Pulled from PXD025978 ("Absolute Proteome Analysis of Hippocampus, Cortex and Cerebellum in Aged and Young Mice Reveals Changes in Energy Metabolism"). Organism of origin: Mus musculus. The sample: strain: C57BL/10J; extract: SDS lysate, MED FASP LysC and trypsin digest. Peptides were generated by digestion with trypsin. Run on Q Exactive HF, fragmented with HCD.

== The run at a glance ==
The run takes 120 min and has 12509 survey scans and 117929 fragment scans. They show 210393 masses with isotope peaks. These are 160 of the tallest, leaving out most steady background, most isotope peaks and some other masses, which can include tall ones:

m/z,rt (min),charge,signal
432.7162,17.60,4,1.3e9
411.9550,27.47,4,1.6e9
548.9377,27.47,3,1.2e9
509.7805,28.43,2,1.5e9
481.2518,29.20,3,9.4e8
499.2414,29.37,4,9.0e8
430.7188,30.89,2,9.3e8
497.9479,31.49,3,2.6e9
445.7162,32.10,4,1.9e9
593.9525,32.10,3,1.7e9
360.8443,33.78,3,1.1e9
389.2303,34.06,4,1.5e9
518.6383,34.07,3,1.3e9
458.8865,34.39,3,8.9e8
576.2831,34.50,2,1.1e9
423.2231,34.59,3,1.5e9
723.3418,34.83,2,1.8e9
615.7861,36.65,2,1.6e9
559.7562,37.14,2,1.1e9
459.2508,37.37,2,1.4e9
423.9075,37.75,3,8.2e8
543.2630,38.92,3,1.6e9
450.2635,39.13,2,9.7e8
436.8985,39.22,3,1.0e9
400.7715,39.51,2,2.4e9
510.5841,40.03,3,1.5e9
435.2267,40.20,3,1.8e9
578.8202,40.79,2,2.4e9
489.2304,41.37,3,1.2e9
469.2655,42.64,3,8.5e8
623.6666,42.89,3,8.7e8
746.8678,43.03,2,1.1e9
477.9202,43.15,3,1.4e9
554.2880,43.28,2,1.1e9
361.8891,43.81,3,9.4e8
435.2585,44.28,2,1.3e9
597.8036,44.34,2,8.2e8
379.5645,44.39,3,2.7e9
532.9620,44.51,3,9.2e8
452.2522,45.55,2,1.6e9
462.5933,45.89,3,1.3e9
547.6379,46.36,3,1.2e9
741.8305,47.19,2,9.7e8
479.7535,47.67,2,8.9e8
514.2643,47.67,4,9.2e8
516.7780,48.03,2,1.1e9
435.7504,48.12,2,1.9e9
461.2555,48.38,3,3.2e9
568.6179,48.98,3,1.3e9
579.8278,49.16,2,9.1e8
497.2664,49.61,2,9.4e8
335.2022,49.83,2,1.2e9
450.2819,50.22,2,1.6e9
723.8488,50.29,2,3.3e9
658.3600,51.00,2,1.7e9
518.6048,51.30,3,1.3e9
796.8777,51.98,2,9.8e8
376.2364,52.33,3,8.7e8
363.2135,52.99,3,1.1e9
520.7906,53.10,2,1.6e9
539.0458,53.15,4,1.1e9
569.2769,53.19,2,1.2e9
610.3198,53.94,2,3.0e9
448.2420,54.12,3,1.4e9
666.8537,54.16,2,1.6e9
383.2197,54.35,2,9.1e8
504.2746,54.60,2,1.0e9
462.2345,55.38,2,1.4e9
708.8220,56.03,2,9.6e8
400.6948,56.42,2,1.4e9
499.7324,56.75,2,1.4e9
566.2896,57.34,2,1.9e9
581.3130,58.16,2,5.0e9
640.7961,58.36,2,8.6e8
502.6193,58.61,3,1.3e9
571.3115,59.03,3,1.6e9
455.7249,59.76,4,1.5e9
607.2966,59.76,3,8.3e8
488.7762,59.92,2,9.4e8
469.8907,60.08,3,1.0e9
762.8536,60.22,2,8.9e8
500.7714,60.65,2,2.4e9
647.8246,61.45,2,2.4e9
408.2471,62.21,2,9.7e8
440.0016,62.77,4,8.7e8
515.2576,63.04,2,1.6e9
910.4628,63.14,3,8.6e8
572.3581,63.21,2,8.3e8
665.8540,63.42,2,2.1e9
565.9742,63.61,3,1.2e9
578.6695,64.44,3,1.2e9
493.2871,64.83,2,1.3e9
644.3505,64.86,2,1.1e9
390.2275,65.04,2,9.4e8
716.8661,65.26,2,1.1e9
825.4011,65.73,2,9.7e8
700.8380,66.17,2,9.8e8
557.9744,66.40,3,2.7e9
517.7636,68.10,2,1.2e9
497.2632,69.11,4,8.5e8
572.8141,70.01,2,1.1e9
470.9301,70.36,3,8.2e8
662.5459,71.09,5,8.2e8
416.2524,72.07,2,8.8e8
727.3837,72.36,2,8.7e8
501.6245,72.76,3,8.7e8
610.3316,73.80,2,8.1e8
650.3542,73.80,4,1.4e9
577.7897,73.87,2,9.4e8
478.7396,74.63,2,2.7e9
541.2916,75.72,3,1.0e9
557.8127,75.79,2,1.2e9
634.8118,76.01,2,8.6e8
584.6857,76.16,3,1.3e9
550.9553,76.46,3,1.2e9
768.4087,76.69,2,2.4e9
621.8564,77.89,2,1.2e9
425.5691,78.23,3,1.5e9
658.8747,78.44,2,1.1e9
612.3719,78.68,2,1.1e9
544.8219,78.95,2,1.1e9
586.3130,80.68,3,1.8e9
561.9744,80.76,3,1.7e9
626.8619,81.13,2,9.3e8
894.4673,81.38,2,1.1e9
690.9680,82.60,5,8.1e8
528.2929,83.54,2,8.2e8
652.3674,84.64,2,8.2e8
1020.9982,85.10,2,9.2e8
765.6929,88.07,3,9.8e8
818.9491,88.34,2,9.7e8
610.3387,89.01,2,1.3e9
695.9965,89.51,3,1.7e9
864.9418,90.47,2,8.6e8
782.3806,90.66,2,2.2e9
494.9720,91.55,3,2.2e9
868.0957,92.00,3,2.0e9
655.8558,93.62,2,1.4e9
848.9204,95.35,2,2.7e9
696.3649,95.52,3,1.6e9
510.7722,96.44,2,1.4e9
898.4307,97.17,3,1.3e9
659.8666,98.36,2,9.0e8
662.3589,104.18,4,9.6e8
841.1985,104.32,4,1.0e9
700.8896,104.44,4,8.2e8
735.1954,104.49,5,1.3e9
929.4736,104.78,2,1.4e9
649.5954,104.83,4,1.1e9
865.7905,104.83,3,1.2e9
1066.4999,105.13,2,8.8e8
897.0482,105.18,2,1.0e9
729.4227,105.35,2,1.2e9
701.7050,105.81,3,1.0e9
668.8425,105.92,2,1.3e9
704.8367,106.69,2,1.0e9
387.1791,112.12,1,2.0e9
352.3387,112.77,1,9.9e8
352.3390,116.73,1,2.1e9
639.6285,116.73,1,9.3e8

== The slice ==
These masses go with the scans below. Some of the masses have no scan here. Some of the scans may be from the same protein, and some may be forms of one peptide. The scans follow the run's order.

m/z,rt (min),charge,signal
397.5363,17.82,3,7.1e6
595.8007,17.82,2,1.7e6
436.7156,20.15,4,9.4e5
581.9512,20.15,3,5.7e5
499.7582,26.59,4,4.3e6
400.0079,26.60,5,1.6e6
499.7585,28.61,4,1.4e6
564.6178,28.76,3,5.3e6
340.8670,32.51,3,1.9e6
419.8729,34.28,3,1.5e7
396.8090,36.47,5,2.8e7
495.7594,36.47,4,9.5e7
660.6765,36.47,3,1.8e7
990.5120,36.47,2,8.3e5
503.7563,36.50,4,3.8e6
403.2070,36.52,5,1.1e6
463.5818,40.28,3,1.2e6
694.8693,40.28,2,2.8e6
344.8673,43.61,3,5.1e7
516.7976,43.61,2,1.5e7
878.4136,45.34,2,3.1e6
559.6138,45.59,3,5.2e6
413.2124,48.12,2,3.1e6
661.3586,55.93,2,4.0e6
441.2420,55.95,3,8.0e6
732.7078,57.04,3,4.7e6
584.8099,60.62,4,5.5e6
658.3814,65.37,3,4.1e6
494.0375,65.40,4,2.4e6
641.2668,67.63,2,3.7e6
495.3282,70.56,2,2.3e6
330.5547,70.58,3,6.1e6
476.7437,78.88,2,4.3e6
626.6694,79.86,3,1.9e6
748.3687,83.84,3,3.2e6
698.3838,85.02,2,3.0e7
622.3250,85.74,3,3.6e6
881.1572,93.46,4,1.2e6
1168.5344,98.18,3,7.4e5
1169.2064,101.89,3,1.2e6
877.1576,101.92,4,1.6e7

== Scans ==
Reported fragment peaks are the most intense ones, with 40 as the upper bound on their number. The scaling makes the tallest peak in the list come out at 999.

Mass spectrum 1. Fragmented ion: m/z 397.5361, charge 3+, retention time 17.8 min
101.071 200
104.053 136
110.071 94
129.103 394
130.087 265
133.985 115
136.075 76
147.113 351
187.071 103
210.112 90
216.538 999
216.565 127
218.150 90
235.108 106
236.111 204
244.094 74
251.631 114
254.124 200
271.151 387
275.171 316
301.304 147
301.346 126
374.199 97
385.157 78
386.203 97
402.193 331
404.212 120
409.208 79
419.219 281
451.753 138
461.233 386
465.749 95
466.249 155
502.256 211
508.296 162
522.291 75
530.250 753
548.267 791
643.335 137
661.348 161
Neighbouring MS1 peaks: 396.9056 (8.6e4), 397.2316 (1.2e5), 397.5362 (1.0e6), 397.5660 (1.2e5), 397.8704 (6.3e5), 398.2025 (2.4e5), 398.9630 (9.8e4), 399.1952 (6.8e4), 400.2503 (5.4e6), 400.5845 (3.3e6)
Putative peptide: NRMQLSGEGAK, 99%
From: Mitochondrial 2-oxoglutarate/malate carrier protein (Slc25a11, Q9CR62)
Assignments: 101.071: Q immonium, 104.053: M immonium, 129.103: y1-H2O, 130.087: y1-NH3, 147.113: y1, 187.071: int(GE), 218.150: y2, 244.094: int(GEG), 254.124: b2-NH3, 271.151: b2, 275.171: y3, 374.199: a3, 386.203: y4-H2O, 402.193: b3, 404.212: y4, 461.233: y5, 502.256: a4, 530.250: b4, 548.267: y6, 643.335: b5, 661.348: y7

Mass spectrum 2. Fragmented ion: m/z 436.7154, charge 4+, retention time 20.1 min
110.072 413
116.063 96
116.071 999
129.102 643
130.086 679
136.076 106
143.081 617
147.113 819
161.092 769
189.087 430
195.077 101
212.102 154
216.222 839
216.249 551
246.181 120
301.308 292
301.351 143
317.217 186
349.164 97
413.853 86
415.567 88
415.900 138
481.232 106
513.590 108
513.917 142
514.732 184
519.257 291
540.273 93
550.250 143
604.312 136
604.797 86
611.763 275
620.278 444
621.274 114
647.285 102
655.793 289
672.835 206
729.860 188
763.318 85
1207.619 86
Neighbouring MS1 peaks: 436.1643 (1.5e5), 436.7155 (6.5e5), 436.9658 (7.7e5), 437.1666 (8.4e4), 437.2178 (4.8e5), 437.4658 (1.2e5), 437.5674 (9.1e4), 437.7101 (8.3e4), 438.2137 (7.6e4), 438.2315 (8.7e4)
Putative peptide: STPNHQVDRNYDAVK, 99%
From: Epidermal growth factor receptor kinase substrate 8 (Eps8, Q08509)
Assignments: 110.072: H immonium, 129.102: y1-H2O, 130.086: y1-NH3, 136.076: Y immonium, 147.113: y1, 161.092: a2, 189.087: b2, 212.102: int(PN), 246.181: y2, 317.217: y3, 349.164: int(PNH), 519.257: y13+++, 540.273: y9++, 604.312: y10++, 647.285: b6-H2O, 672.835: y11++, 729.860: y12++, 1207.619: y10

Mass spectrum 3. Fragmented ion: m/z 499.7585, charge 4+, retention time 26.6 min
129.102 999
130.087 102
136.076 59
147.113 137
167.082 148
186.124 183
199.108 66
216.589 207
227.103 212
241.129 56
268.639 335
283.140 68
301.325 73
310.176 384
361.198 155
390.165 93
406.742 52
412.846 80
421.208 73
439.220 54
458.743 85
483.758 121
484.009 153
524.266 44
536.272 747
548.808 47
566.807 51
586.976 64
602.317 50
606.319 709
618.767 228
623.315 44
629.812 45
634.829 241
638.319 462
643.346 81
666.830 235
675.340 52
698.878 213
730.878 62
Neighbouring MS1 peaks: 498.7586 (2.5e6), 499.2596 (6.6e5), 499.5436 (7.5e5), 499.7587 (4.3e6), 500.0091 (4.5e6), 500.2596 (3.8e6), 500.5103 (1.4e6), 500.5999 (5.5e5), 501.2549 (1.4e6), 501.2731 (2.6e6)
Putative peptide: TRIQNM[Oxidation]RMIDGKPEYK, 85%; else TRIQNMRM[Oxidation]IDGKPEYK, 15%
These differ only in where the modification sits.
From: Mitochondrial 2-oxoglutarate/malate carrier protein (Slc25a11, Q9CR62)
Assignments (top candidate): 129.102: y1-H2O, 130.087: y1-NH3, 136.076: Y immonium, 147.113: y1, 186.124: b3++, 199.108: int(PE-CO), 227.103: int(PE), 241.129: b2-NH3, 268.639: y4++, 310.176: y2, 361.198: y6++, 390.165: int(PEY), 421.208: y3-H2O, 439.220: y3, 458.743: b7++, 483.758: prec-CH4SO++++, 484.009: prec-CH4SO++++ M+1, 524.266: b8++, 536.272: y4, 629.812: b10-NH3++, 638.319: b10++, 666.830: b11++, 730.878: b12++

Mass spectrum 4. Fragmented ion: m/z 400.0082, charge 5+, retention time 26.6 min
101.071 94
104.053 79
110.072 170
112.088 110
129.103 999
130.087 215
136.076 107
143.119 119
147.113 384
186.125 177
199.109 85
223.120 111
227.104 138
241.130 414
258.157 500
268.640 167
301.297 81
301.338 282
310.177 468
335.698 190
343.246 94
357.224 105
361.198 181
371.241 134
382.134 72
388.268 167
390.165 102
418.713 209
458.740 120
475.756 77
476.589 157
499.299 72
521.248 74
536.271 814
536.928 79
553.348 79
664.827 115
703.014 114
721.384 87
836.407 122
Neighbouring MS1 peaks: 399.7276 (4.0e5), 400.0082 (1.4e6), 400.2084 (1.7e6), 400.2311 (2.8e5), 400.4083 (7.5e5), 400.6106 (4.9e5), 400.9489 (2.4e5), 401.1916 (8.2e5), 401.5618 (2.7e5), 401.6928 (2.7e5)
The same neutral mass as scan 3, at another charge and at about the same time. Shared peaks include scan 3's b3++, b7++, y1, y2, y4, y4++ and y6++.
Putative peptide: TRIQNM[Oxidation]RMIDGKPEYK, 85%; else TRIQNMRM[Oxidation]IDGKPEYK, 15%
These differ only in where the modification sits.
From: Mitochondrial 2-oxoglutarate/malate carrier protein (Slc25a11, Q9CR62)
Assignments (top candidate): 101.071: Q immonium, 104.053: M immonium, 112.088: R-NH3 immonium, 129.103: y1-H2O, 130.087: y1-NH3, 136.076: Y immonium, 147.113: y1, 186.125: b3++, 199.109: int(PE-CO), 227.104: int(PE), 241.130: y6+++, 258.157: b2, 268.640: y4++, 310.177: y2, 343.246: a3, 361.198: y6++, 371.241: b3, 390.165: int(PEY), 418.713: y7++, 458.740: b7++, 499.299: b4, 536.271: y4, 721.384: y6, 836.407: y7

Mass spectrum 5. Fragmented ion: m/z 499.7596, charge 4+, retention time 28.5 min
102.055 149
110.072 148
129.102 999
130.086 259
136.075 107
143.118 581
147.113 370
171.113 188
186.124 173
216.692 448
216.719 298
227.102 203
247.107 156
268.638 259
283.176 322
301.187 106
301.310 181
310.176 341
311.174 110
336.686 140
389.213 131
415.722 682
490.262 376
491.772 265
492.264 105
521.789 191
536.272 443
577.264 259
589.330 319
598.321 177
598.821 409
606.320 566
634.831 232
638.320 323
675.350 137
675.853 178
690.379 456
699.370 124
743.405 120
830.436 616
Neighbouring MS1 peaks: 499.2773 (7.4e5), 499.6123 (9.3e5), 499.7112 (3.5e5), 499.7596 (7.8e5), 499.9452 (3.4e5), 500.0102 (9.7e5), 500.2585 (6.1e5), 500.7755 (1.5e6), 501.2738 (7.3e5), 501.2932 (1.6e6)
Same precursor as scan 3, but 2 min later. A modification may sit on another residue here, which would move the fragments between the two sites. The peaks in common include that scan's b3++, b10++, y1, y2, y4 and y4++.
Putative peptide: TRIQNMRM[Oxidation]IDGKPEYK, 50%; else TRIQNM[Oxidation]RMIDGKPEYK, 40%
These differ only in where the modification sits.
From: Mitochondrial 2-oxoglutarate/malate carrier protein (Slc25a11, Q9CR62)
Assignments (top candidate): 102.055: E immonium, 129.102: y1-H2O, 130.086: y1-NH3, 136.075: Y immonium, 147.113: y1, 186.124: b3++, 268.638: y4++, 310.176: y2, 536.272: y4, 638.320: b10++

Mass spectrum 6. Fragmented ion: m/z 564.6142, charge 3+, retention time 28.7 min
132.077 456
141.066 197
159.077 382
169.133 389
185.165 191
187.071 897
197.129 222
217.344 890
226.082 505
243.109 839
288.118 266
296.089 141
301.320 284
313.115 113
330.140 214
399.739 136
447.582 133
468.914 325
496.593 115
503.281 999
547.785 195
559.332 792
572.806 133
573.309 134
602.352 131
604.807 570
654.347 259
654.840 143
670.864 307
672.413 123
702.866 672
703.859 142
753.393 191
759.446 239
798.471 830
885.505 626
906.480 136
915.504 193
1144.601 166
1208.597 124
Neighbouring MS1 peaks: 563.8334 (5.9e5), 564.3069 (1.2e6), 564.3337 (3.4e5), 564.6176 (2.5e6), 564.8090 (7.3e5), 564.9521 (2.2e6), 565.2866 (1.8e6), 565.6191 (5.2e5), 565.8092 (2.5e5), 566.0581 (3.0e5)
Putative peptide: GETPVNSTM[Oxidation]SIGQARK, 90%
From: Guanine nucleotide-binding protein G(I)/G(S)/G(O) subunit gamma-3 (Gng3, P63216)
Assignments: 159.077: a2, 187.071: b2, 288.118: b3, 468.914: y13+++, 547.785: y10++, 559.332: y5, 572.806: y11-CH4SO++, 573.309: y11-CH4SO++ M+1, 604.807: y11++, 654.347: y12++, 670.864: y13-CH4SO++, 672.413: y6, 702.866: y13++, 753.393: y14++, 759.446: y7, 906.480: y8, 1144.601: y11-CH4SO, 1208.597: y11

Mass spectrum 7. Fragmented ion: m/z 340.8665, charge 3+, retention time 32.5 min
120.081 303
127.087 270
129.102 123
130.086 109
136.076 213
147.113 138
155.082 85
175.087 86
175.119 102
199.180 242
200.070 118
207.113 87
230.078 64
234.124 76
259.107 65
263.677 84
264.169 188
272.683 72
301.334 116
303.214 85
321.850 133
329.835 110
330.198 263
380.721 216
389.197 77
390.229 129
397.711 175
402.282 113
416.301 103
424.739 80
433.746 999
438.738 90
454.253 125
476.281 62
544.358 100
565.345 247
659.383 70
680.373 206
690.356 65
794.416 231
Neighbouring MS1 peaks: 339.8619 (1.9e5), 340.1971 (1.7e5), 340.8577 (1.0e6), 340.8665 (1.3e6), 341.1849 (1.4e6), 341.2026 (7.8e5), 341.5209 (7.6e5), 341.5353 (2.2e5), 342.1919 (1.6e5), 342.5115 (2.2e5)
Putative peptide: LINDYVRK, 99%
From: Serine protease inhibitor A3N (Serpina3n, Q91WP6) (or a close relative)
Assignments: 129.102: y1-H2O, 130.086: y1-NH3, 136.076: Y immonium, 147.113: y1, 199.180: a2, 303.214: y2, 389.197: y6-NH3++, 397.711: y6++, 402.282: y3, 454.253: y7++, 565.345: y4, 680.373: y5, 794.416: y6

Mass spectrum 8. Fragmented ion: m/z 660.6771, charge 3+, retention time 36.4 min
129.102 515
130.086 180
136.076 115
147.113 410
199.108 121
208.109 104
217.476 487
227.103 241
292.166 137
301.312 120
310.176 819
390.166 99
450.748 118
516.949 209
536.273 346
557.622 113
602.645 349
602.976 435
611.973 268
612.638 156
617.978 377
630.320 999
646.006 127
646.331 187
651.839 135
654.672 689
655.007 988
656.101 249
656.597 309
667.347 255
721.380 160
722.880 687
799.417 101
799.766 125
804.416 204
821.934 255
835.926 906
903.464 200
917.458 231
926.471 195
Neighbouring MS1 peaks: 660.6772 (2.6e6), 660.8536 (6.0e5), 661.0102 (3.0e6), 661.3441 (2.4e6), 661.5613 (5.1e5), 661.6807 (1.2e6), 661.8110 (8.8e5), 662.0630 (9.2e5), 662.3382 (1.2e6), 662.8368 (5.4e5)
Relative to scan 4, this peptide measures about 16.00 Da lighter. Shared peaks include scan 4's y1, y2, y4 and y6. Shifted by that mass, divided by the ion's charge: that scan's b7++ to 450.748.
Putative peptide: TRIQNMRMIDGKPEYK, 90%
From: Mitochondrial 2-oxoglutarate/malate carrier protein (Slc25a11, Q9CR62)
Assignments: 129.102: y1-H2O, 130.086: y1-NH3, 136.076: Y immonium, 147.113: y1, 199.108: int(PE-CO), 227.103: int(PE), 292.166: y2-H2O, 310.176: y2, 390.166: int(PEY), 450.748: b7++, 536.273: y4, 630.320: b10++, 654.672: prec-H2O+++, 655.007: prec-NH3+++, 721.380: y6, 722.880: b12++, 835.926: b14++, 917.458: b15++

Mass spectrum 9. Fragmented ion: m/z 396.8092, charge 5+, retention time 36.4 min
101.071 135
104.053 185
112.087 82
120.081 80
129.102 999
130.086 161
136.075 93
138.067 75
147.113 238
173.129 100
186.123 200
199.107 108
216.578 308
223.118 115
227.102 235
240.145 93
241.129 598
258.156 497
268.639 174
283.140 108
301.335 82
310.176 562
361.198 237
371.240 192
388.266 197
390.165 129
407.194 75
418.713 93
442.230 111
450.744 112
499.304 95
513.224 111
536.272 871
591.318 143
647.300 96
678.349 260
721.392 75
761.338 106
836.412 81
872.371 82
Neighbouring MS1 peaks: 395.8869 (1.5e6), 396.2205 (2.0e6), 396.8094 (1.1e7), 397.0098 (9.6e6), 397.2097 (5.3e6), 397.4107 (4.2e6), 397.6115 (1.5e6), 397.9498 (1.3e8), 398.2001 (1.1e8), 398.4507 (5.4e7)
The same neutral mass as scan 8, in a different charge state and at about the same time. The peaks in common include that scan's b7++, y1, y2, y4 and y6.
Putative peptide: TRIQNMRMIDGKPEYK, 99%
From: Mitochondrial 2-oxoglutarate/malate carrier protein (Slc25a11, Q9CR62)
Assignments: 101.071: Q immonium, 104.053: M immonium, 112.087: R-NH3 immonium, 129.102: y1-H2O, 130.086: y1-NH3, 136.075: Y immonium, 147.113: y1, 186.123: b3++, 199.107: int(PE-CO), 227.102: int(PE), 240.145: b2-H2O, 241.129: b2-NH3, 258.156: b2, 268.639: y4++, 310.176: y2, 361.198: y6++, 371.240: b3, 390.165: int(PEY), 418.713: y7++, 442.230: b7-NH3++, 450.744: b7++, 499.304: b4, 536.272: y4, 721.392: y6, 836.412: y7

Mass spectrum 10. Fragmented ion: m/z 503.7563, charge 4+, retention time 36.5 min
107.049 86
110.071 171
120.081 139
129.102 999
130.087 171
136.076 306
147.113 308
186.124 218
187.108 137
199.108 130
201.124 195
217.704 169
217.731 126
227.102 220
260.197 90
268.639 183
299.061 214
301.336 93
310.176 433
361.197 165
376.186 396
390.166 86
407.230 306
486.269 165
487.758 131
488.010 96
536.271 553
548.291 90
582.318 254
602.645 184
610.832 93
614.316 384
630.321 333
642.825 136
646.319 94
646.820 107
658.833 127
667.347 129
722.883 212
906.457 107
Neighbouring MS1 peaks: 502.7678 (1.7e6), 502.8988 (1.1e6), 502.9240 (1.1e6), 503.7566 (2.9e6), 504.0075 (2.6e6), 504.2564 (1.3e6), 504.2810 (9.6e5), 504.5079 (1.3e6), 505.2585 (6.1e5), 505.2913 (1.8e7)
Against scan 3, this peptide measures about 15.99 Da heavier. The peaks in common include that scan's b3++, y1, y2, y4, y4++ and y6++. Shifted by that mass, divided by the ion's charge: scan 3's b10++ to 646.319.
Putative peptide: TRIQNM[Oxidation]RM[Oxidation]IDGKPEYK, 90%
From: Mitochondrial 2-oxoglutarate/malate carrier protein (Slc25a11, Q9CR62)
Assignments: 129.102: y1-H2O, 130.087: y1-NH3, 136.076: Y immonium, 147.113: y1, 186.124: b3++, 268.639: y4++, 310.176: y2, 361.197: y6++, 390.166: int(PEY), 487.758: prec-CH4SO++++, 488.010: prec-CH4SO++++ M+1, 536.271: y4, 646.319: b10++, 646.820: b10++ M+1

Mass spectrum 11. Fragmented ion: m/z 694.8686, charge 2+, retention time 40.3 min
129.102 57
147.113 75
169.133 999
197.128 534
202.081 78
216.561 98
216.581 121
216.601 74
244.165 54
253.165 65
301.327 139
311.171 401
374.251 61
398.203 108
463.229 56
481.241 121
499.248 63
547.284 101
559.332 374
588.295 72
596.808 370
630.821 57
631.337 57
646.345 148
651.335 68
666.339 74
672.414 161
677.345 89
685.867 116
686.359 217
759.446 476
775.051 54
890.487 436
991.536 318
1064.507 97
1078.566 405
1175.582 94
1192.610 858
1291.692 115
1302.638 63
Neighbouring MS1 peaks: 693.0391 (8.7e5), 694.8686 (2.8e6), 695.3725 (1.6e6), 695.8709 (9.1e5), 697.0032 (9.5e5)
Relative to scan 6, the neutral mass is about 303.10 Da lighter. Shared peaks include scan 6's y5, y6 and y7.
Putative peptide: PVNSTMSIGQARK, 99%
From: Guanine nucleotide-binding protein G(I)/G(S)/G(O) subunit gamma-3 (Gng3, P63216)
Assignments: 129.102: y1-H2O, 147.113: y1, 169.133: a2, 197.128: b2, 202.081: int(NS), 311.171: b3, 374.251: y3, 398.203: b4, 481.241: b5-H2O, 499.248: b5, 559.332: y5, 588.295: y11-NH3++, 596.808: y11++, 646.345: y12++, 672.414: y6, 685.867: prec-H2O++, 686.359: prec-NH3++, 759.446: y7, 890.487: y8, 991.536: y9, 1078.566: y10, 1175.582: y11-NH3, 1192.610: y11

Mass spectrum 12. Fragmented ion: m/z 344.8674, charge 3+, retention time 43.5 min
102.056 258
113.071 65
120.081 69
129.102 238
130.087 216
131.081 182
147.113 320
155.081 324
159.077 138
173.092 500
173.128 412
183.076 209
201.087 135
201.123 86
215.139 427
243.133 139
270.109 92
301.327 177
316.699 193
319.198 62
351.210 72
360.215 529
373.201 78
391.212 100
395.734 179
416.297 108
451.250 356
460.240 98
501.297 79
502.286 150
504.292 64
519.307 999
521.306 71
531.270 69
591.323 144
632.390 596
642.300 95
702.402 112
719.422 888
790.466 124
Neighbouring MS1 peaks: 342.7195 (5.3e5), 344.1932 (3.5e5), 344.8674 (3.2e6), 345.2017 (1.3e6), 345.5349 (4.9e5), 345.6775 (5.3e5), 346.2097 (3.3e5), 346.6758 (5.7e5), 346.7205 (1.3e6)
Putative peptide: IEASLCRIK, 99%
From: Guanine nucleotide-binding protein G(I)/G(S)/G(O) subunit gamma-3 (Gng3, P63216)
Assignments: 102.056: E immonium, 129.102: y1-H2O, 130.087: y1-NH3, 131.081: int(AS-CO), 147.113: y1, 159.077: int(AS), 173.092: int(EA-CO), 173.128: int(SL-CO), 183.076: int(EA-H2O), 201.087: int(EA), 201.123: int(SL), 215.139: a2, 243.133: b2, 316.699: y5++, 351.210: y6-H2O++, 360.215: y6++, 373.201: int(LCR), 395.734: y7++, 416.297: y3, 451.250: y8-H2O++, 501.297: y4-H2O, 519.307: y4, 632.390: y5, 702.402: y6-NH3, 719.422: y6, 790.466: y7

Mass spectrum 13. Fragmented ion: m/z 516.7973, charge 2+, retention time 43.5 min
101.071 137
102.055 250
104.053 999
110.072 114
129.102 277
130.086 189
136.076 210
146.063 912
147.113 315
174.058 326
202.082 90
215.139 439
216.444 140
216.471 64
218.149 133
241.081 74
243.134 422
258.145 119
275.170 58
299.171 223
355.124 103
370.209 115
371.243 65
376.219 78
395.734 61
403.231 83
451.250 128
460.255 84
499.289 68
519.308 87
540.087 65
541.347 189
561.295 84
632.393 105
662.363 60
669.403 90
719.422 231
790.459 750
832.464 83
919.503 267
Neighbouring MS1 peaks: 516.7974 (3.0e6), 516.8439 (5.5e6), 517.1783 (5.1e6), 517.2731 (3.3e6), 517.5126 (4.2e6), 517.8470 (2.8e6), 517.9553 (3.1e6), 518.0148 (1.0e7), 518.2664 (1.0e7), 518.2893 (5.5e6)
Same neutral mass as scan 12, at another charge and at about the same time. The peaks in common include that scan's b2, y1, y4, y5, y6, y7 and y7++.
Putative peptide: IEASLCRIK, 99%
From: Guanine nucleotide-binding protein G(I)/G(S)/G(O) subunit gamma-3 (Gng3, P63216)
Assignments: 102.055: E immonium, 129.102: y1-H2O, 130.086: y1-NH3, 147.113: y1, 215.139: a2, 243.134: b2, 395.734: y7++, 451.250: y8-H2O++, 460.255: y8++, 519.308: y4, 632.393: y5, 719.422: y6, 790.459: y7, 919.503: y8

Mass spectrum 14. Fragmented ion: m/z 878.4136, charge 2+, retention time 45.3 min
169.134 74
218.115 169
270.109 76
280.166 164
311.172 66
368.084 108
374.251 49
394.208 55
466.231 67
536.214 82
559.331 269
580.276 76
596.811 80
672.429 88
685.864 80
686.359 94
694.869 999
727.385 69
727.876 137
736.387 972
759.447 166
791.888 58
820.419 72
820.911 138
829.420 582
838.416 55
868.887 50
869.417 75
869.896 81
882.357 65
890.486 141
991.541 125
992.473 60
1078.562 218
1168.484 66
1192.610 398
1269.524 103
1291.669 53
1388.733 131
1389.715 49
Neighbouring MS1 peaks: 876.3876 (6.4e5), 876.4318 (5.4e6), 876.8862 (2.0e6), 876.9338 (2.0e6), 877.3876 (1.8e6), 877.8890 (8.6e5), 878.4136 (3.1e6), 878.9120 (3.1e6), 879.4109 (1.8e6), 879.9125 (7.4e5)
Against scan 11, the neutral mass is about 367.09 Da heavier. Shared peaks include scan 11's y3, y5, y7, y8, y9, y10, y11 and y11++.
Putative peptide: GET[Phospho]PVNSTMSIGQARK, 90%
From: Guanine nucleotide-binding protein G(I)/G(S)/G(O) subunit gamma-3 (Gng3, P63216)
Assignments: 270.109: b3-H3PO4, 311.172: int(PVN), 368.084: b3, 374.251: y3, 466.231: b5-H3PO4, 559.331: y5, 580.276: b6-H3PO4, 596.811: y11++, 685.864: y13-H2O++, 686.359: y13-NH3++, 694.869: y13++, 736.387: y14-H3PO4++, 759.447: y7, 829.420: prec-H3PO4++, 869.896: prec-NH3++, 890.486: y8, 991.541: y9, 1078.562: y10, 1192.610: y11, 1291.669: y12, 1388.733: y13

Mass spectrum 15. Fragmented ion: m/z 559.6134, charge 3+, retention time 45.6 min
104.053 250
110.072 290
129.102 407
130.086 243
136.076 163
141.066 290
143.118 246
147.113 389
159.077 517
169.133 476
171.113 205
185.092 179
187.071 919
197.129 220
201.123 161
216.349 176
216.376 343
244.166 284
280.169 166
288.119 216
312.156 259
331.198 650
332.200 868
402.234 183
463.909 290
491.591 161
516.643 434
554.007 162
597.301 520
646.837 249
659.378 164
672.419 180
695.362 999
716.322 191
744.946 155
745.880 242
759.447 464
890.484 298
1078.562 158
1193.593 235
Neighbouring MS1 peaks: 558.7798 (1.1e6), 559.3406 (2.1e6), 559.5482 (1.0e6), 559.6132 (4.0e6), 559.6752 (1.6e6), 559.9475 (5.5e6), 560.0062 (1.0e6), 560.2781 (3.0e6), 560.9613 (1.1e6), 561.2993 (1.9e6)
Relative to scan 6, the neutral mass is about 15.00 Da lighter. The peaks in common include that scan's b2, b3, y6 and y7. Shifted by that mass, divided by the ion's charge: scan 6's y11 to 1193.593, y11++ to 597.301, y12++ to 646.837, y13++ to 695.362, y13+++ to 463.909.
Putative peptide: GETPVN[Deamidated]STMSIGQARK, 98%
From: Guanine nucleotide-binding protein G(I)/G(S)/G(O) subunit gamma-3 (Gng3, P63216)
Assignments: 104.053: M immonium, 129.102: y1-H2O, 130.086: y1-NH3, 143.118: int(IG-CO), 147.113: y1, 159.077: a2, 169.133: int(PV-CO), 171.113: int(IG), 187.071: b2, 197.129: int(PV), 201.123: int(SI), 280.169: y5++, 288.119: b3, 312.156: int(PVN[Deamidated]), 463.909: y13+++, 597.301: y11++, 646.837: y12++, 672.419: y6, 695.362: y13++, 745.880: y14++, 759.447: y7, 890.484: y8, 1078.562: y10, 1193.593: y11

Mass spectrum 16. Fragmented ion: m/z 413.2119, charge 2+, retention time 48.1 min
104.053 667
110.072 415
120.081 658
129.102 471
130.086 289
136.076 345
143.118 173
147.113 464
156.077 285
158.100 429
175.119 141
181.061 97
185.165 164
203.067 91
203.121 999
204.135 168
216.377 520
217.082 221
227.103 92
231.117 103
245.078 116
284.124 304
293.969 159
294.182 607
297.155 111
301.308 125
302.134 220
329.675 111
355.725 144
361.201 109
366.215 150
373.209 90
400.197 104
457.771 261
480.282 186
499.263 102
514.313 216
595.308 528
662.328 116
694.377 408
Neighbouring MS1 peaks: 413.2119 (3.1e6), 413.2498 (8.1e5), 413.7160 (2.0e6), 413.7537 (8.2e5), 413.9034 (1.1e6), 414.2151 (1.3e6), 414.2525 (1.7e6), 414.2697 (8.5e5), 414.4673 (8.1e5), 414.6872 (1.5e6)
Putative peptide: MVDSVFK, 99%
From: RAS guanyl-releasing protein 1 (Rasgrp1, Q9Z1S3)
Assignments: 104.053: M immonium, 120.081: F immonium, 129.102: y1-H2O, 130.086: y1-NH3, 147.113: y1, 203.067: int(DS), 203.121: a2, 231.117: b2, 284.124: int(VDS-H2O), 294.182: y2, 302.134: int(VDS), 480.282: y4, 595.308: y5, 694.377: y6

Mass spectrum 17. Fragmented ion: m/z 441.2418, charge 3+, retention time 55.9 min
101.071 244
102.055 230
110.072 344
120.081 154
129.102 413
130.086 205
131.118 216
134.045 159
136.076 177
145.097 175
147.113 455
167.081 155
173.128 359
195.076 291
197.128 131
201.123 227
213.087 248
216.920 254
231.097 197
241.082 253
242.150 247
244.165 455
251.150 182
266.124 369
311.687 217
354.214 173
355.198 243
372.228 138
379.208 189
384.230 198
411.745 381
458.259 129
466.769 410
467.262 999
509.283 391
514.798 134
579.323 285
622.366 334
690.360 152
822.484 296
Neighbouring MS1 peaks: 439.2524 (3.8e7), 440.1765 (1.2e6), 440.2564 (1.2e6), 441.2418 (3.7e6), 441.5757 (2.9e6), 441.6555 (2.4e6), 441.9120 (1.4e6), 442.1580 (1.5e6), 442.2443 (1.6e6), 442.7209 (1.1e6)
Putative peptide: EELQSLLHQPK, 99%
From: Pre-B-cell leukemia transcription factor-interacting protein 1 (Pbxip1, Q3TVI8)
Assignments: 101.071: Q immonium, 102.055: a1, 110.072: H immonium, 129.102: y1-H2O, 130.086: y1-NH3, 147.113: y1, 173.128: int(SL-CO), 201.123: int(SL), 231.097: a2, 241.082: b2-H2O, 242.150: int(LQ), 244.165: y2, 251.150: int(LH), 266.124: int(HQ), 311.687: y5++, 354.214: y3-H2O, 355.198: y3-NH3, 372.228: y3, 379.208: int(LHQ), 411.745: y7++, 466.769: y8-H2O++, 467.262: y8-NH3++, 509.283: y4, 622.366: y5, 822.484: y7

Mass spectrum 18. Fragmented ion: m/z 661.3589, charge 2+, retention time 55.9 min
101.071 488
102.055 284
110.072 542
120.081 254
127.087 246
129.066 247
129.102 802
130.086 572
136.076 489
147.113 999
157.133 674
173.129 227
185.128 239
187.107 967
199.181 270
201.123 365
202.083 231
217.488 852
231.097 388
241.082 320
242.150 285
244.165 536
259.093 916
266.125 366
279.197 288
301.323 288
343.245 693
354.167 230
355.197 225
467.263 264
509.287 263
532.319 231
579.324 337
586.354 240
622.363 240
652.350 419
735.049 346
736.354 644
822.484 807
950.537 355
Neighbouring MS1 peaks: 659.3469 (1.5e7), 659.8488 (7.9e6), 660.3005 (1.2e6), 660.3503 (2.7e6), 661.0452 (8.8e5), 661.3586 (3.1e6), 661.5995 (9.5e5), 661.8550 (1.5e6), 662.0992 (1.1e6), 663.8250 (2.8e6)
Same neutral mass as scan 17, in a different charge state and at about the same time. Recurring here: scan 17's y1, y2, y4, y5 and y7.
Putative peptide: EELQSLLHQPK, 99%
From: Pre-B-cell leukemia transcription factor-interacting protein 1 (Pbxip1, Q3TVI8)
Assignments: 101.071: Q immonium, 102.055: a1, 110.072: H immonium, 129.102: y1-H2O, 130.086: y1-NH3, 147.113: y1, 173.129: int(SL-CO), 201.123: int(SL), 231.097: a2, 241.082: b2-H2O, 242.150: int(LQ), 244.165: y2, 259.093: b2, 266.125: int(HQ), 354.167: b3-H2O, 355.197: y3-NH3, 467.263: y8-NH3++, 509.287: y4, 532.319: y9++, 622.363: y5, 652.350: prec-H2O++, 822.484: y7, 950.537: y8

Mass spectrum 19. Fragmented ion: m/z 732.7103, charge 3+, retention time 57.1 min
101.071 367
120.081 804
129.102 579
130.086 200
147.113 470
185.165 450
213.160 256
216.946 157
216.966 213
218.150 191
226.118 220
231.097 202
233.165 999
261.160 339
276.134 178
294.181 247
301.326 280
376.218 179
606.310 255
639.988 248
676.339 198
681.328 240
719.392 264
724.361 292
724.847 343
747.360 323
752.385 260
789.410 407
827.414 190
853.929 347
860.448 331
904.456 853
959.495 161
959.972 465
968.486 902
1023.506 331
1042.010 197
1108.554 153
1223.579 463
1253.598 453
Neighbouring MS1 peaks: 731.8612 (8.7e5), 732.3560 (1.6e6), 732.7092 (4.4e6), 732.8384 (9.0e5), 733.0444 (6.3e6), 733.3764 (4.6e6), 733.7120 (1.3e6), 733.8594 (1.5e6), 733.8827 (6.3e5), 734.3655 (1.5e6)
Putative peptide: LFQTESSQRETAVLTESAAK, 99%
From: Pre-B-cell leukemia transcription factor-interacting protein 1 (Pbxip1, Q3TVI8)
Assignments: 101.071: Q immonium, 120.081: F immonium, 129.102: y1-H2O, 130.086: y1-NH3, 147.113: y1, 185.165: int(VL-CO), 213.160: int(VL), 218.150: y2, 231.097: int(TE), 233.165: a2, 261.160: b2, 276.134: int(FQ), 376.218: y4, 606.310: y6, 719.392: y7, 789.410: y15++, 853.929: y16++, 904.456: y17++, 959.972: y18-NH3++, 968.486: y18++, 1042.010: y19++

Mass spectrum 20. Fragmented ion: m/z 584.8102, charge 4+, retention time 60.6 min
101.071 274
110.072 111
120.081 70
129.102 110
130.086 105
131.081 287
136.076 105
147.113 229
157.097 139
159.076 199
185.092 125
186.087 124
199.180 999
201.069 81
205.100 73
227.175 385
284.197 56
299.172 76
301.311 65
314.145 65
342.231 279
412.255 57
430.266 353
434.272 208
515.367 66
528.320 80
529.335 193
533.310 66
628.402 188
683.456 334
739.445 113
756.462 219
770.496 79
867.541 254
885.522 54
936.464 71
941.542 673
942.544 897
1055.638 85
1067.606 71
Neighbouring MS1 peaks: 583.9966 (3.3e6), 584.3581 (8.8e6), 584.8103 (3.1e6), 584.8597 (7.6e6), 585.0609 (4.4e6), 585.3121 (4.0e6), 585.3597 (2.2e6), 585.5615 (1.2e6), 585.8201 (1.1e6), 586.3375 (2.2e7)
Putative peptide: SAQGALYVHSPASPCPSPALVRK, 90%
From: RAS guanyl-releasing protein 1 (Rasgrp1, Q9Z1S3)
Assignments: 101.071: Q immonium, 110.072: H immonium, 129.102: y1-H2O, 130.086: y1-NH3, 131.081: a2, 136.076: Y immonium, 147.113: y1, 159.076: b2, 342.231: y6++, 434.272: y8++, 515.367: y4, 683.456: y6, 770.496: y7, 867.541: y8, 1067.606: y10
Probable co-eluting peptide: LLGQQVVSPVK [z=2] - 227.175: b2, 284.197: b3, 412.255: b4, 430.266: y4, 529.335: y5, 628.402: y6, 756.462: y7, 941.542: y9

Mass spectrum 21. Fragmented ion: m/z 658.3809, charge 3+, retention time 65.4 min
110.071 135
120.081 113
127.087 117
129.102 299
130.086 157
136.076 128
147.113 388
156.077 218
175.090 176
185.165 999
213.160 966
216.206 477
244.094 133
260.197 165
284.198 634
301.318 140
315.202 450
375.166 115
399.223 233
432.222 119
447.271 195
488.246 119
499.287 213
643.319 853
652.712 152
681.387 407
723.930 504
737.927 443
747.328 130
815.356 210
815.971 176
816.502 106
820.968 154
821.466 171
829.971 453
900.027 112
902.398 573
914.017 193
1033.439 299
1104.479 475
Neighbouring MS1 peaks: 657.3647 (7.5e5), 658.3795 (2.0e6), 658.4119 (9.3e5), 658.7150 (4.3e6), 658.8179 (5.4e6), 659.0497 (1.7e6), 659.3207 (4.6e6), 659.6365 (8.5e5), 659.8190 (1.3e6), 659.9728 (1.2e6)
Putative peptide: RQPRLLEPGSLGGIPSPAK, 90%
From: Mitochondrial import inner membrane translocase subunit Tim22 (Timm22, Q9CQ85)
Assignments: 129.102: y1-H2O, 130.086: y1-NH3, 147.113: y1, 315.202: y3, 447.271: b7++, 499.287: y5, 652.712: prec-NH3+++, 681.387: b13++, 737.927: b14++, 820.968: b16-H2O++, 821.466: b16-H2O++ M+1, 829.971: b16++, 914.017: b18++

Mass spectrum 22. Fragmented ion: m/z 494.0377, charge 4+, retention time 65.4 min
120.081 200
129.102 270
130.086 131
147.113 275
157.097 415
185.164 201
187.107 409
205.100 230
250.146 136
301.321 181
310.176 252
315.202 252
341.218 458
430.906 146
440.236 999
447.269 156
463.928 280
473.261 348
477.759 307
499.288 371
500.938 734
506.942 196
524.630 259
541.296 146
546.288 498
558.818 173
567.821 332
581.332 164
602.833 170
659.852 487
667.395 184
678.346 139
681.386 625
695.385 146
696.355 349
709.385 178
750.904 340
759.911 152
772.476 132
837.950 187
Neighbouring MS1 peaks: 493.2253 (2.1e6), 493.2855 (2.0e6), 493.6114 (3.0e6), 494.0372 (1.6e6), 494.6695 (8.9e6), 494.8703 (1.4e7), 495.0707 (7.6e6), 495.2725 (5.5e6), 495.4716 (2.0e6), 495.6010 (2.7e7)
The same neutral mass as scan 21, in a different charge state and at about the same time. Recurring here: scan 21's b7++, b13++, y1, y3 and y5.
Putative peptide: RQPRLLEPGSLGGIPSPAK, 90%
From: Mitochondrial import inner membrane translocase subunit Tim22 (Timm22, Q9CQ85)
Assignments: 129.102: y1-H2O, 130.086: y1-NH3, 147.113: y1, 250.146: y5++, 315.202: y3, 341.218: int(LGGI), 447.269: b7++, 499.288: y5, 558.818: b10-H2O++, 567.821: b10++, 681.386: b13++, 709.385: y8-NH3

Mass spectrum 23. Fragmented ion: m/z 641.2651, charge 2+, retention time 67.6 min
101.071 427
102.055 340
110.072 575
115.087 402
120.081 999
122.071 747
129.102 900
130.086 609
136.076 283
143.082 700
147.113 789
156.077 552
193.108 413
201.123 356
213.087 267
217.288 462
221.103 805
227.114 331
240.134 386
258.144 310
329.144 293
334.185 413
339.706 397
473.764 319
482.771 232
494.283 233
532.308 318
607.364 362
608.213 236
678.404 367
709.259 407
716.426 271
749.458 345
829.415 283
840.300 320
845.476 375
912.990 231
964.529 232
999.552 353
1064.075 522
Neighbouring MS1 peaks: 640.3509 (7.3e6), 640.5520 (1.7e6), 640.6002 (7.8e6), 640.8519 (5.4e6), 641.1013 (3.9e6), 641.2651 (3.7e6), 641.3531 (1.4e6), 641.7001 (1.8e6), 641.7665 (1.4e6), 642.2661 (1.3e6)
Putative peptide: AAADLMTYCDAH, 99%
From: Guanine nucleotide-binding protein G(I)/G(S)/G(O) subunit gamma-3 (Gng3, P63216)
Assignments: 110.072: H immonium, 115.087: a2, 136.076: Y immonium, 143.082: b2, 156.077: y1, 227.114: y2, 329.144: b4, 608.213: y5, 709.259: y6, 840.300: y7

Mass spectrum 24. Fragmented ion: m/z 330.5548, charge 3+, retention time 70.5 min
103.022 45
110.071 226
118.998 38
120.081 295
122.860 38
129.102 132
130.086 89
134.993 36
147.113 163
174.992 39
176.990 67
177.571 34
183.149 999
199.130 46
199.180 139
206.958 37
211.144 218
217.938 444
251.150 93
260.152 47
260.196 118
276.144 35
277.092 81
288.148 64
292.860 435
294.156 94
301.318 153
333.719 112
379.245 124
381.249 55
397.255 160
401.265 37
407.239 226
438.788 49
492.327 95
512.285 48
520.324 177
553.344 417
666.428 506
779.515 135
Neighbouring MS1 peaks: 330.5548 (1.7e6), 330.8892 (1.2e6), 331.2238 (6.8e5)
Putative peptide: IPILGVHLK, 99%
From: RAS guanyl-releasing protein 1 (Rasgrp1, Q9Z1S3)
Assignments: 110.071: H immonium, 129.102: y1-H2O, 130.086: y1-NH3, 147.113: y1, 183.149: a2, 199.130: y3++, 211.144: b2, 251.150: int(HL), 260.196: y2, 292.860: y8+++, 294.156: int(GVH), 333.719: y6++, 379.245: y3-H2O, 381.249: int(PILG), 397.255: y3, 407.239: int(LGVH), 438.788: y8++, 553.344: y5, 666.428: y6, 779.515: y7

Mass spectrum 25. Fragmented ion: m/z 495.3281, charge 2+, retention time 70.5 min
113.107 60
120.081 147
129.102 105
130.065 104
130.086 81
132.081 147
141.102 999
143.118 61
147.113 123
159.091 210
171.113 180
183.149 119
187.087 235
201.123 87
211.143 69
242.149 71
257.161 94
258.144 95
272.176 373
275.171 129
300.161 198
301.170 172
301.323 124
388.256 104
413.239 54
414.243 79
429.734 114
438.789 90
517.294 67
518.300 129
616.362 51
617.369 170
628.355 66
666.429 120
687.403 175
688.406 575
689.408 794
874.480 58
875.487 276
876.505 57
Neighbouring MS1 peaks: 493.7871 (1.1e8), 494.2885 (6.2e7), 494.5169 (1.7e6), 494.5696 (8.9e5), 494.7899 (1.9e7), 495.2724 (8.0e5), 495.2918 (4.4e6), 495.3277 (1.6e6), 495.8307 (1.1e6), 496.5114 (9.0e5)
The same neutral mass as scan 24, in a different charge state and at about the same time. Shared peaks include that scan's b2, y1, y6 and y8++.
Putative peptide: IPILGVHLK, 90%
From: RAS guanyl-releasing protein 1 (Rasgrp1, Q9Z1S3)
Assignments: 129.102: y1-H2O, 130.086: y1-NH3, 147.113: y1, 183.149: a2, 211.143: b2, 438.789: y8++, 666.429: y6
Probable co-eluting peptide: LWAVELQK [z=2] - 275.171: y2, 388.256: y3, 517.294: y4, 616.362: y5, 687.403: y6

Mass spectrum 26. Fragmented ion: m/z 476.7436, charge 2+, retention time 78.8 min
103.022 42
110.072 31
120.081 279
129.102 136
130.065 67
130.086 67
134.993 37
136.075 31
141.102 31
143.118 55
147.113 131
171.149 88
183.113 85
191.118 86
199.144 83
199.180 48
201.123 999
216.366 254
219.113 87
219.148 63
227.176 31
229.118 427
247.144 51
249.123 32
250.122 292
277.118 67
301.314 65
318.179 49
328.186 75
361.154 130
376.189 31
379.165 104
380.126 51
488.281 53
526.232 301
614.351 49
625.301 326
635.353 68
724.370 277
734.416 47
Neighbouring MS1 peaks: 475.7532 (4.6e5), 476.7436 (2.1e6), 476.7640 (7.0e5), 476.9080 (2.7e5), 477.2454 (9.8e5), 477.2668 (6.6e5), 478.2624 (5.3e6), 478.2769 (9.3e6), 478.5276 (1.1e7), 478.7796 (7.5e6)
Putative peptide: DLVVFECK, 99%
From: RAS guanyl-releasing protein 1 (Rasgrp1, Q9Z1S3)
Assignments: 120.081: F immonium, 129.102: y1-H2O, 130.086: y1-NH3, 147.113: y1, 171.149: int(VV-CO), 199.144: int(VV), 201.123: a2, 219.148: int(VF-CO), 229.118: b2, 247.144: int(VF), 249.123: int(FE-CO), 250.122: y2, 277.118: int(FE), 328.186: b3, 361.154: y3-H2O, 376.189: int(VFE), 379.165: y3, 380.126: int(FEC), 526.232: y4, 625.301: y5, 724.370: y6
Probable co-eluting peptide: FAVFGLGNK [z=2] - 219.113: b2, 318.179: b3, 488.281: y5, 635.353: b6, 734.416: y7

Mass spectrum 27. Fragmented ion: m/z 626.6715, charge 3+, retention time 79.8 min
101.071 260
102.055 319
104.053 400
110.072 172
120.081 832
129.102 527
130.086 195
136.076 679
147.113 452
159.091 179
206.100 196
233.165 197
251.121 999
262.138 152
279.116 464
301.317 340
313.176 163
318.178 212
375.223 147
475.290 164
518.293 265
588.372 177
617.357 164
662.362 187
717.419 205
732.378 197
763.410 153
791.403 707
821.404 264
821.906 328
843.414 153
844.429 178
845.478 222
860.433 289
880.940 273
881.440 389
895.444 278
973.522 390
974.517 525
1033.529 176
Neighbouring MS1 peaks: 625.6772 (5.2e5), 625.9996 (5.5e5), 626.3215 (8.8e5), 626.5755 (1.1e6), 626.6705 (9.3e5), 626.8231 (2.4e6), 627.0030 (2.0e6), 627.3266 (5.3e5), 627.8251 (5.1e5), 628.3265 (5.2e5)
Putative peptide: LRTYQELEQEINTLK, 99%
From: RAS guanyl-releasing protein 1 (Rasgrp1, Q9Z1S3)
Assignments: 101.071: Q immonium, 102.055: E immonium, 129.102: y1-H2O, 130.086: y1-NH3, 136.076: Y immonium, 147.113: y1, 475.290: y4, 588.372: y5, 662.362: b5, 717.419: y6, 763.410: a6, 791.403: b6, 845.478: y7, 974.517: y8, 1033.529: b8

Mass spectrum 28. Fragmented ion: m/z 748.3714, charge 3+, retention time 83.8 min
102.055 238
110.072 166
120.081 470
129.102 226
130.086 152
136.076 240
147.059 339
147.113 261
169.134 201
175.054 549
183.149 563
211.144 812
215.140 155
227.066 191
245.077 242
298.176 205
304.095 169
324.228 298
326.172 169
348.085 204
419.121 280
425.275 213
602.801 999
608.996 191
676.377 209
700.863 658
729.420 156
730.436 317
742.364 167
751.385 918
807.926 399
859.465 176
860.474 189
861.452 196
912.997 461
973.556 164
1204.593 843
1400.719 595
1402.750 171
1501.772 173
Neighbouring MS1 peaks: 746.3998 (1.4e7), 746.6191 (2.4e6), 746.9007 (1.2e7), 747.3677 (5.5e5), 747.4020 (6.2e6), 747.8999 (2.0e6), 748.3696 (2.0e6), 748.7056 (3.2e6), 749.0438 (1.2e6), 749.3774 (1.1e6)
Putative peptide: ACEDPLITPVPTSENPFREK, 90%
From: Guanine nucleotide-binding protein G(I)/G(S)/G(O) subunit gamma-3 (Gng3, P63216)
Assignments: 102.055: E immonium, 120.081: F immonium, 129.102: y1-H2O, 130.086: y1-NH3, 147.059: a2, 147.113: y1, 175.054: b2, 183.149: int(PL-CO), 211.144: int(PL), 215.140: int(IT), 227.066: int(ED-H2O), 245.077: int(ED), 298.176: int(TPV), 304.095: b3, 324.228: int(PLI), 326.172: int(DPL), 348.085: int(CED), 419.121: b4, 425.275: int(PLIT), 602.801: y10++, 676.377: y5, 700.863: y12++, 742.364: prec-H2O+++, 751.385: y13++, 807.926: y14++, 912.997: y16++, 1204.593: y10, 1400.719: y12, 1501.772: y13

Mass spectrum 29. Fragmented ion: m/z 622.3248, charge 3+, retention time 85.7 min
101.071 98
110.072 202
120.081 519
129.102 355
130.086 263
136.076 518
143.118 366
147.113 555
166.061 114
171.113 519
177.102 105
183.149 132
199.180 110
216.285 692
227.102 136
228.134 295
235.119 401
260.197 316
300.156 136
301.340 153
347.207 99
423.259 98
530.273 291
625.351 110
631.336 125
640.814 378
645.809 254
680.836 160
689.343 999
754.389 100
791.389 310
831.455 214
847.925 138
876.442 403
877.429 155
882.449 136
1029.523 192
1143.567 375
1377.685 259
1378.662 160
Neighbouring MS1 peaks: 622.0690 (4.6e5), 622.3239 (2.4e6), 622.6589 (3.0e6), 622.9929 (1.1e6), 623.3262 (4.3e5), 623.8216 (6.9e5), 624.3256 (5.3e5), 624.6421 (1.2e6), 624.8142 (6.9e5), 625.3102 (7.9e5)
Putative peptide: LGLGFPHNFQETTYLK, 99%
From: RAS guanyl-releasing protein 1 (Rasgrp1, Q9Z1S3)
Assignments: 101.071: Q immonium, 110.072: H immonium, 120.081: F immonium, 129.102: y1-H2O, 130.086: y1-NH3, 136.076: Y immonium, 143.118: a2, 147.113: y1, 171.113: b2, 228.134: int(GLG), 235.119: int(PH), 260.197: y2, 423.259: y3, 625.351: y5, 640.814: y10++, 680.836: y11-NH3++, 689.343: y11++, 754.389: y6, 791.389: y13++, 847.925: y14++, 876.442: y15++, 882.449: y7, 1029.523: y8, 1143.567: y9, 1377.685: y11

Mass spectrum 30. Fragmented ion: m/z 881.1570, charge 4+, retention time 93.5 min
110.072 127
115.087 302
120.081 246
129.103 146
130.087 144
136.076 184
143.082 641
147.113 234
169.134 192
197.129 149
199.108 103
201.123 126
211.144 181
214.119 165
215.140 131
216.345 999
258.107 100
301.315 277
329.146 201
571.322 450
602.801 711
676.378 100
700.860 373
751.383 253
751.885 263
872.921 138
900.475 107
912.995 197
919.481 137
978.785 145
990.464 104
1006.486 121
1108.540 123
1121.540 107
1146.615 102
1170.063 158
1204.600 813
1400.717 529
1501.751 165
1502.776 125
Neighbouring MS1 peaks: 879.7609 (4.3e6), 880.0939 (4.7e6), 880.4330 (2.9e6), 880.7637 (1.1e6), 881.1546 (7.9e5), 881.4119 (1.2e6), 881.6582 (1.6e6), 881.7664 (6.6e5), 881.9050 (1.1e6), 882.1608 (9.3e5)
Against scan 28, this peptide measures about 1278.51 Da heavier. Shared peaks include scan 28's y5, y10, y10++, y12, y12++, y13, y13++ and y16++.
Putative peptide: AAADLM[Oxidation]TYCDAHACEDPLITPVPTSENPFREK, 90%
From: Guanine nucleotide-binding protein G(I)/G(S)/G(O) subunit gamma-3 (Gng3, P63216)
Assignments: 110.072: H immonium, 115.087: a2, 120.081: F immonium, 129.103: y1-H2O, 130.087: y1-NH3, 136.076: Y immonium, 143.082: b2, 147.113: y1, 169.134: int(PV-CO), 197.129: int(PV), 199.108: int(TP), 211.144: int(PL), 214.119: b3, 215.140: int(IT), 258.107: int(AAD), 329.146: b4, 602.801: y10++, 676.378: y5, 700.860: y12++, 751.383: y13++, 751.885: y13++ M+1, 912.995: y16++, 1006.486: y8, 1204.600: y10, 1400.717: y12, 1501.751: y13

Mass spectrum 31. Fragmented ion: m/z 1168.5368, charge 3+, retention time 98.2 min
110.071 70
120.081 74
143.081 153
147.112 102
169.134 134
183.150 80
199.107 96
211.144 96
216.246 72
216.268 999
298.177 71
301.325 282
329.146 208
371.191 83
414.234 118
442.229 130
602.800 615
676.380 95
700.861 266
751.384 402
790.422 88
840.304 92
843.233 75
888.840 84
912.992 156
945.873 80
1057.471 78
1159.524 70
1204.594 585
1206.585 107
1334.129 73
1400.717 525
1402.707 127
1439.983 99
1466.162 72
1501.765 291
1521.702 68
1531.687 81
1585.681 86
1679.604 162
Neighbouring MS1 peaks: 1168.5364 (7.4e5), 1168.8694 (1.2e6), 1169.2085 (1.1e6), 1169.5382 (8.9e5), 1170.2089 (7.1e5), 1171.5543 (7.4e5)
Putative peptide: AAADLM[Oxidation]TYCD[Dehydrated]AHACEDPLITPVPTSENPFREK, 10%; else AAADLM[Oxidation]TYCDAHACED[Dehydrated]PLITPVPTSENPFREK, 10%; else AAADLMT[Dehydrated]YCDAH[Oxidation]ACEDPLITPVPTSENPFREK, 5%; else AAADLM[Oxidation]T[Dehydrated]YCDAHACEDPLITPVPTSENPFREK, 5%
These differ only in where the modification sits.
From: Guanine nucleotide-binding protein G(I)/G(S)/G(O) subunit gamma-3 (Gng3, P63216), if the peptide is right
Assignments (top candidate): 110.071: H immonium, 120.081: F immonium, 143.081: b2, 147.112: y1, 183.150: int(PL-CO), 199.107: int(TP), 211.144: int(PL), 298.177: int(TPV), 329.146: b4, 371.191: int(AADL), 414.234: a5, 442.229: b5, 602.800: y10++, 676.380: y5, 700.861: y12++, 751.384: y13++, 790.422: y6, 840.304: b16++, 888.840: b17++, 912.992: y16++, 1204.594: y10, 1400.717: y12, 1501.765: y13, 1531.687: y27++, 1679.604: b16

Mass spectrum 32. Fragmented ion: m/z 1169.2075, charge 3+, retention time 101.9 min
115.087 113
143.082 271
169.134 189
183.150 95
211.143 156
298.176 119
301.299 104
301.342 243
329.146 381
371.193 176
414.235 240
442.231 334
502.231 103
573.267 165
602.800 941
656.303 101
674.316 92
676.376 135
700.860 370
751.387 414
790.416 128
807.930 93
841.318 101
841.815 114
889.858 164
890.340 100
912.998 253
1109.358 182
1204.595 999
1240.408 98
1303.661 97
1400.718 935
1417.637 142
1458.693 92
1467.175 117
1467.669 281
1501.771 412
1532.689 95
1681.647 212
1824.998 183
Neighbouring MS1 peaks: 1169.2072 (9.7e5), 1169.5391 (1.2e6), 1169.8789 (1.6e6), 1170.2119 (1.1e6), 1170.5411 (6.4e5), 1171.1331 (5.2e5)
Against scan 30, this peptide measures about 16.00 Da lighter. Recurring here: scan 30's y5, y10, y10++, y12, y12++, y13, y13++ and y16++.
Putative peptide: AAADLMTYCDAHACEDPLITPVPTSENPFREK, 90%
From: Guanine nucleotide-binding protein G(I)/G(S)/G(O) subunit gamma-3 (Gng3, P63216)
Assignments: 115.087: a2, 143.082: b2, 183.150: int(PL-CO), 211.143: int(PL), 298.176: int(TPV), 329.146: b4, 371.193: int(AADL), 414.235: a5, 442.231: b5, 573.267: b6, 602.800: y10++, 656.303: b7-H2O, 674.316: b7, 676.376: y5, 700.860: y12++, 751.387: y13++, 790.416: y6, 807.930: y14++, 841.318: b16++, 841.815: b16++ M+1, 912.998: y16++, 1204.595: y10, 1303.661: y11, 1400.718: y12, 1467.175: y26++, 1467.669: y26++ M+1, 1501.771: y13, 1532.689: y27++, 1681.647: b16, 1824.998: y16

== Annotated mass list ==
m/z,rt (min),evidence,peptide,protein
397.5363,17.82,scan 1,NRMQLSGEGAK,Slc25a11
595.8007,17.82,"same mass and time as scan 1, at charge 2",NRMQLSGEGAK,Slc25a11
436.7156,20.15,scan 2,STPNHQVDRNYDAVK,Eps8
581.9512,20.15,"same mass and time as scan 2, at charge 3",STPNHQVDRNYDAVK,Eps8
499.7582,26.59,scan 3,TRIQNM[Oxidation]RMIDGKPEYK (site uncertain),Slc25a11
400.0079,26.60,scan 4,TRIQNM[Oxidation]RMIDGKPEYK (site uncertain),Slc25a11
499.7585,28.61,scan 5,TRIQNMRM[Oxidation]IDGKPEYK (site uncertain),Slc25a11
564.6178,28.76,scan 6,GETPVNSTM[Oxidation]SIGQARK,Gng3
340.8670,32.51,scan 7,LINDYVRK,Serpina3n (or a close relative)
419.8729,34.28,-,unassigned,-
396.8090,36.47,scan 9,TRIQNMRMIDGKPEYK,Slc25a11
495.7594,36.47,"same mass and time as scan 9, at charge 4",TRIQNMRMIDGKPEYK,Slc25a11
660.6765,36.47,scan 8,TRIQNMRMIDGKPEYK,Slc25a11
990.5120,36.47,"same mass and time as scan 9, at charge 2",TRIQNMRMIDGKPEYK,Slc25a11
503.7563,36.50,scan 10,TRIQNM[Oxidation]RM[Oxidation]IDGKPEYK,Slc25a11
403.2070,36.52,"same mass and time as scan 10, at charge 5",TRIQNM[Oxidation]RM[Oxidation]IDGKPEYK,Slc25a11
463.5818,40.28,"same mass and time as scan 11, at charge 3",PVNSTMSIGQARK,Gng3
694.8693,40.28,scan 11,PVNSTMSIGQARK,Gng3
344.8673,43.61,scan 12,IEASLCRIK,Gng3
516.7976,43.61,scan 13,IEASLCRIK,Gng3
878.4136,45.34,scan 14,GET[Phospho]PVNSTMSIGQARK,Gng3
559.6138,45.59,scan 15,GETPVN[Deamidated]STMSIGQARK,Gng3
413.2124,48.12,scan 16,MVDSVFK,Rasgrp1
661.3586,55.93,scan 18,EELQSLLHQPK,Pbxip1
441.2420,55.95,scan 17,EELQSLLHQPK,Pbxip1
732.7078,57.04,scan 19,LFQTESSQRETAVLTESAAK,Pbxip1
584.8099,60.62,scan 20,SAQGALYVHSPASPCPSPALVRK,Rasgrp1
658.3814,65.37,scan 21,RQPRLLEPGSLGGIPSPAK,Timm22
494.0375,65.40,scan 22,RQPRLLEPGSLGGIPSPAK,Timm22
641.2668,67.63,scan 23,AAADLMTYCDAH,Gng3
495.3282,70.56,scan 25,IPILGVHLK,Rasgrp1
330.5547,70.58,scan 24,IPILGVHLK,Rasgrp1
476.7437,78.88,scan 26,DLVVFECK,Rasgrp1
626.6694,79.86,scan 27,LRTYQELEQEINTLK,Rasgrp1
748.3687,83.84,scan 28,ACEDPLITPVPTSENPFREK,Gng3
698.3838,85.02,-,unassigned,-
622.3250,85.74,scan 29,LGLGFPHNFQETTYLK,Rasgrp1
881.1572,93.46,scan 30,AAADLM[Oxidation]TYCDAHACEDPLITPVPTSENPFREK,Gng3
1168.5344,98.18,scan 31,AAADLM[Oxidation]TYCD[Dehydrated]AHACEDPLITPVPTSENPFREK (only a guess),"Gng3, if the peptide is right"
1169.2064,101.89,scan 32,AAADLMTYCDAHACEDPLITPVPTSENPFREK,Gng3
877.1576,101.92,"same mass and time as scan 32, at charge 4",AAADLMTYCDAHACEDPLITPVPTSENPFREK,Gng3

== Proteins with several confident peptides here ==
- Scans 1, 3, 4, 5, 8, 9 and 10: 2 peptides of Mitochondrial 2-oxoglutarate/malate carrier protein (Slc25a11, Q9CR62). These scans cover residues 47-57 and 245-260 of its 314 residues.
- Scans 6, 11, 12, 13, 14, 15, 23, 28, 30 and 32: 6 peptides of Guanine nucleotide-binding protein G(I)/G(S)/G(O) subunit gamma-3 (Gng3, P63216). These scans cover residues 3-18, 25-33 and 37-68 of its 75 residues. Scan 31 may belong here too.
- Scans 16, 20, 24, 25, 26, 27 and 29: 6 peptides of RAS guanyl-releasing protein 1 (Rasgrp1, Q9Z1S3). These scans cover residues 352-360, 474-480, 536-551, 585-592, 698-720 and 743-757 of its 795 residues.
- Scans 17, 18 and 19: 2 peptides of Pre-B-cell leukemia transcription factor-interacting protein 1 (Pbxip1, Q3TVI8). These scans cover residues 62-81 and 294-304 of its 727 residues.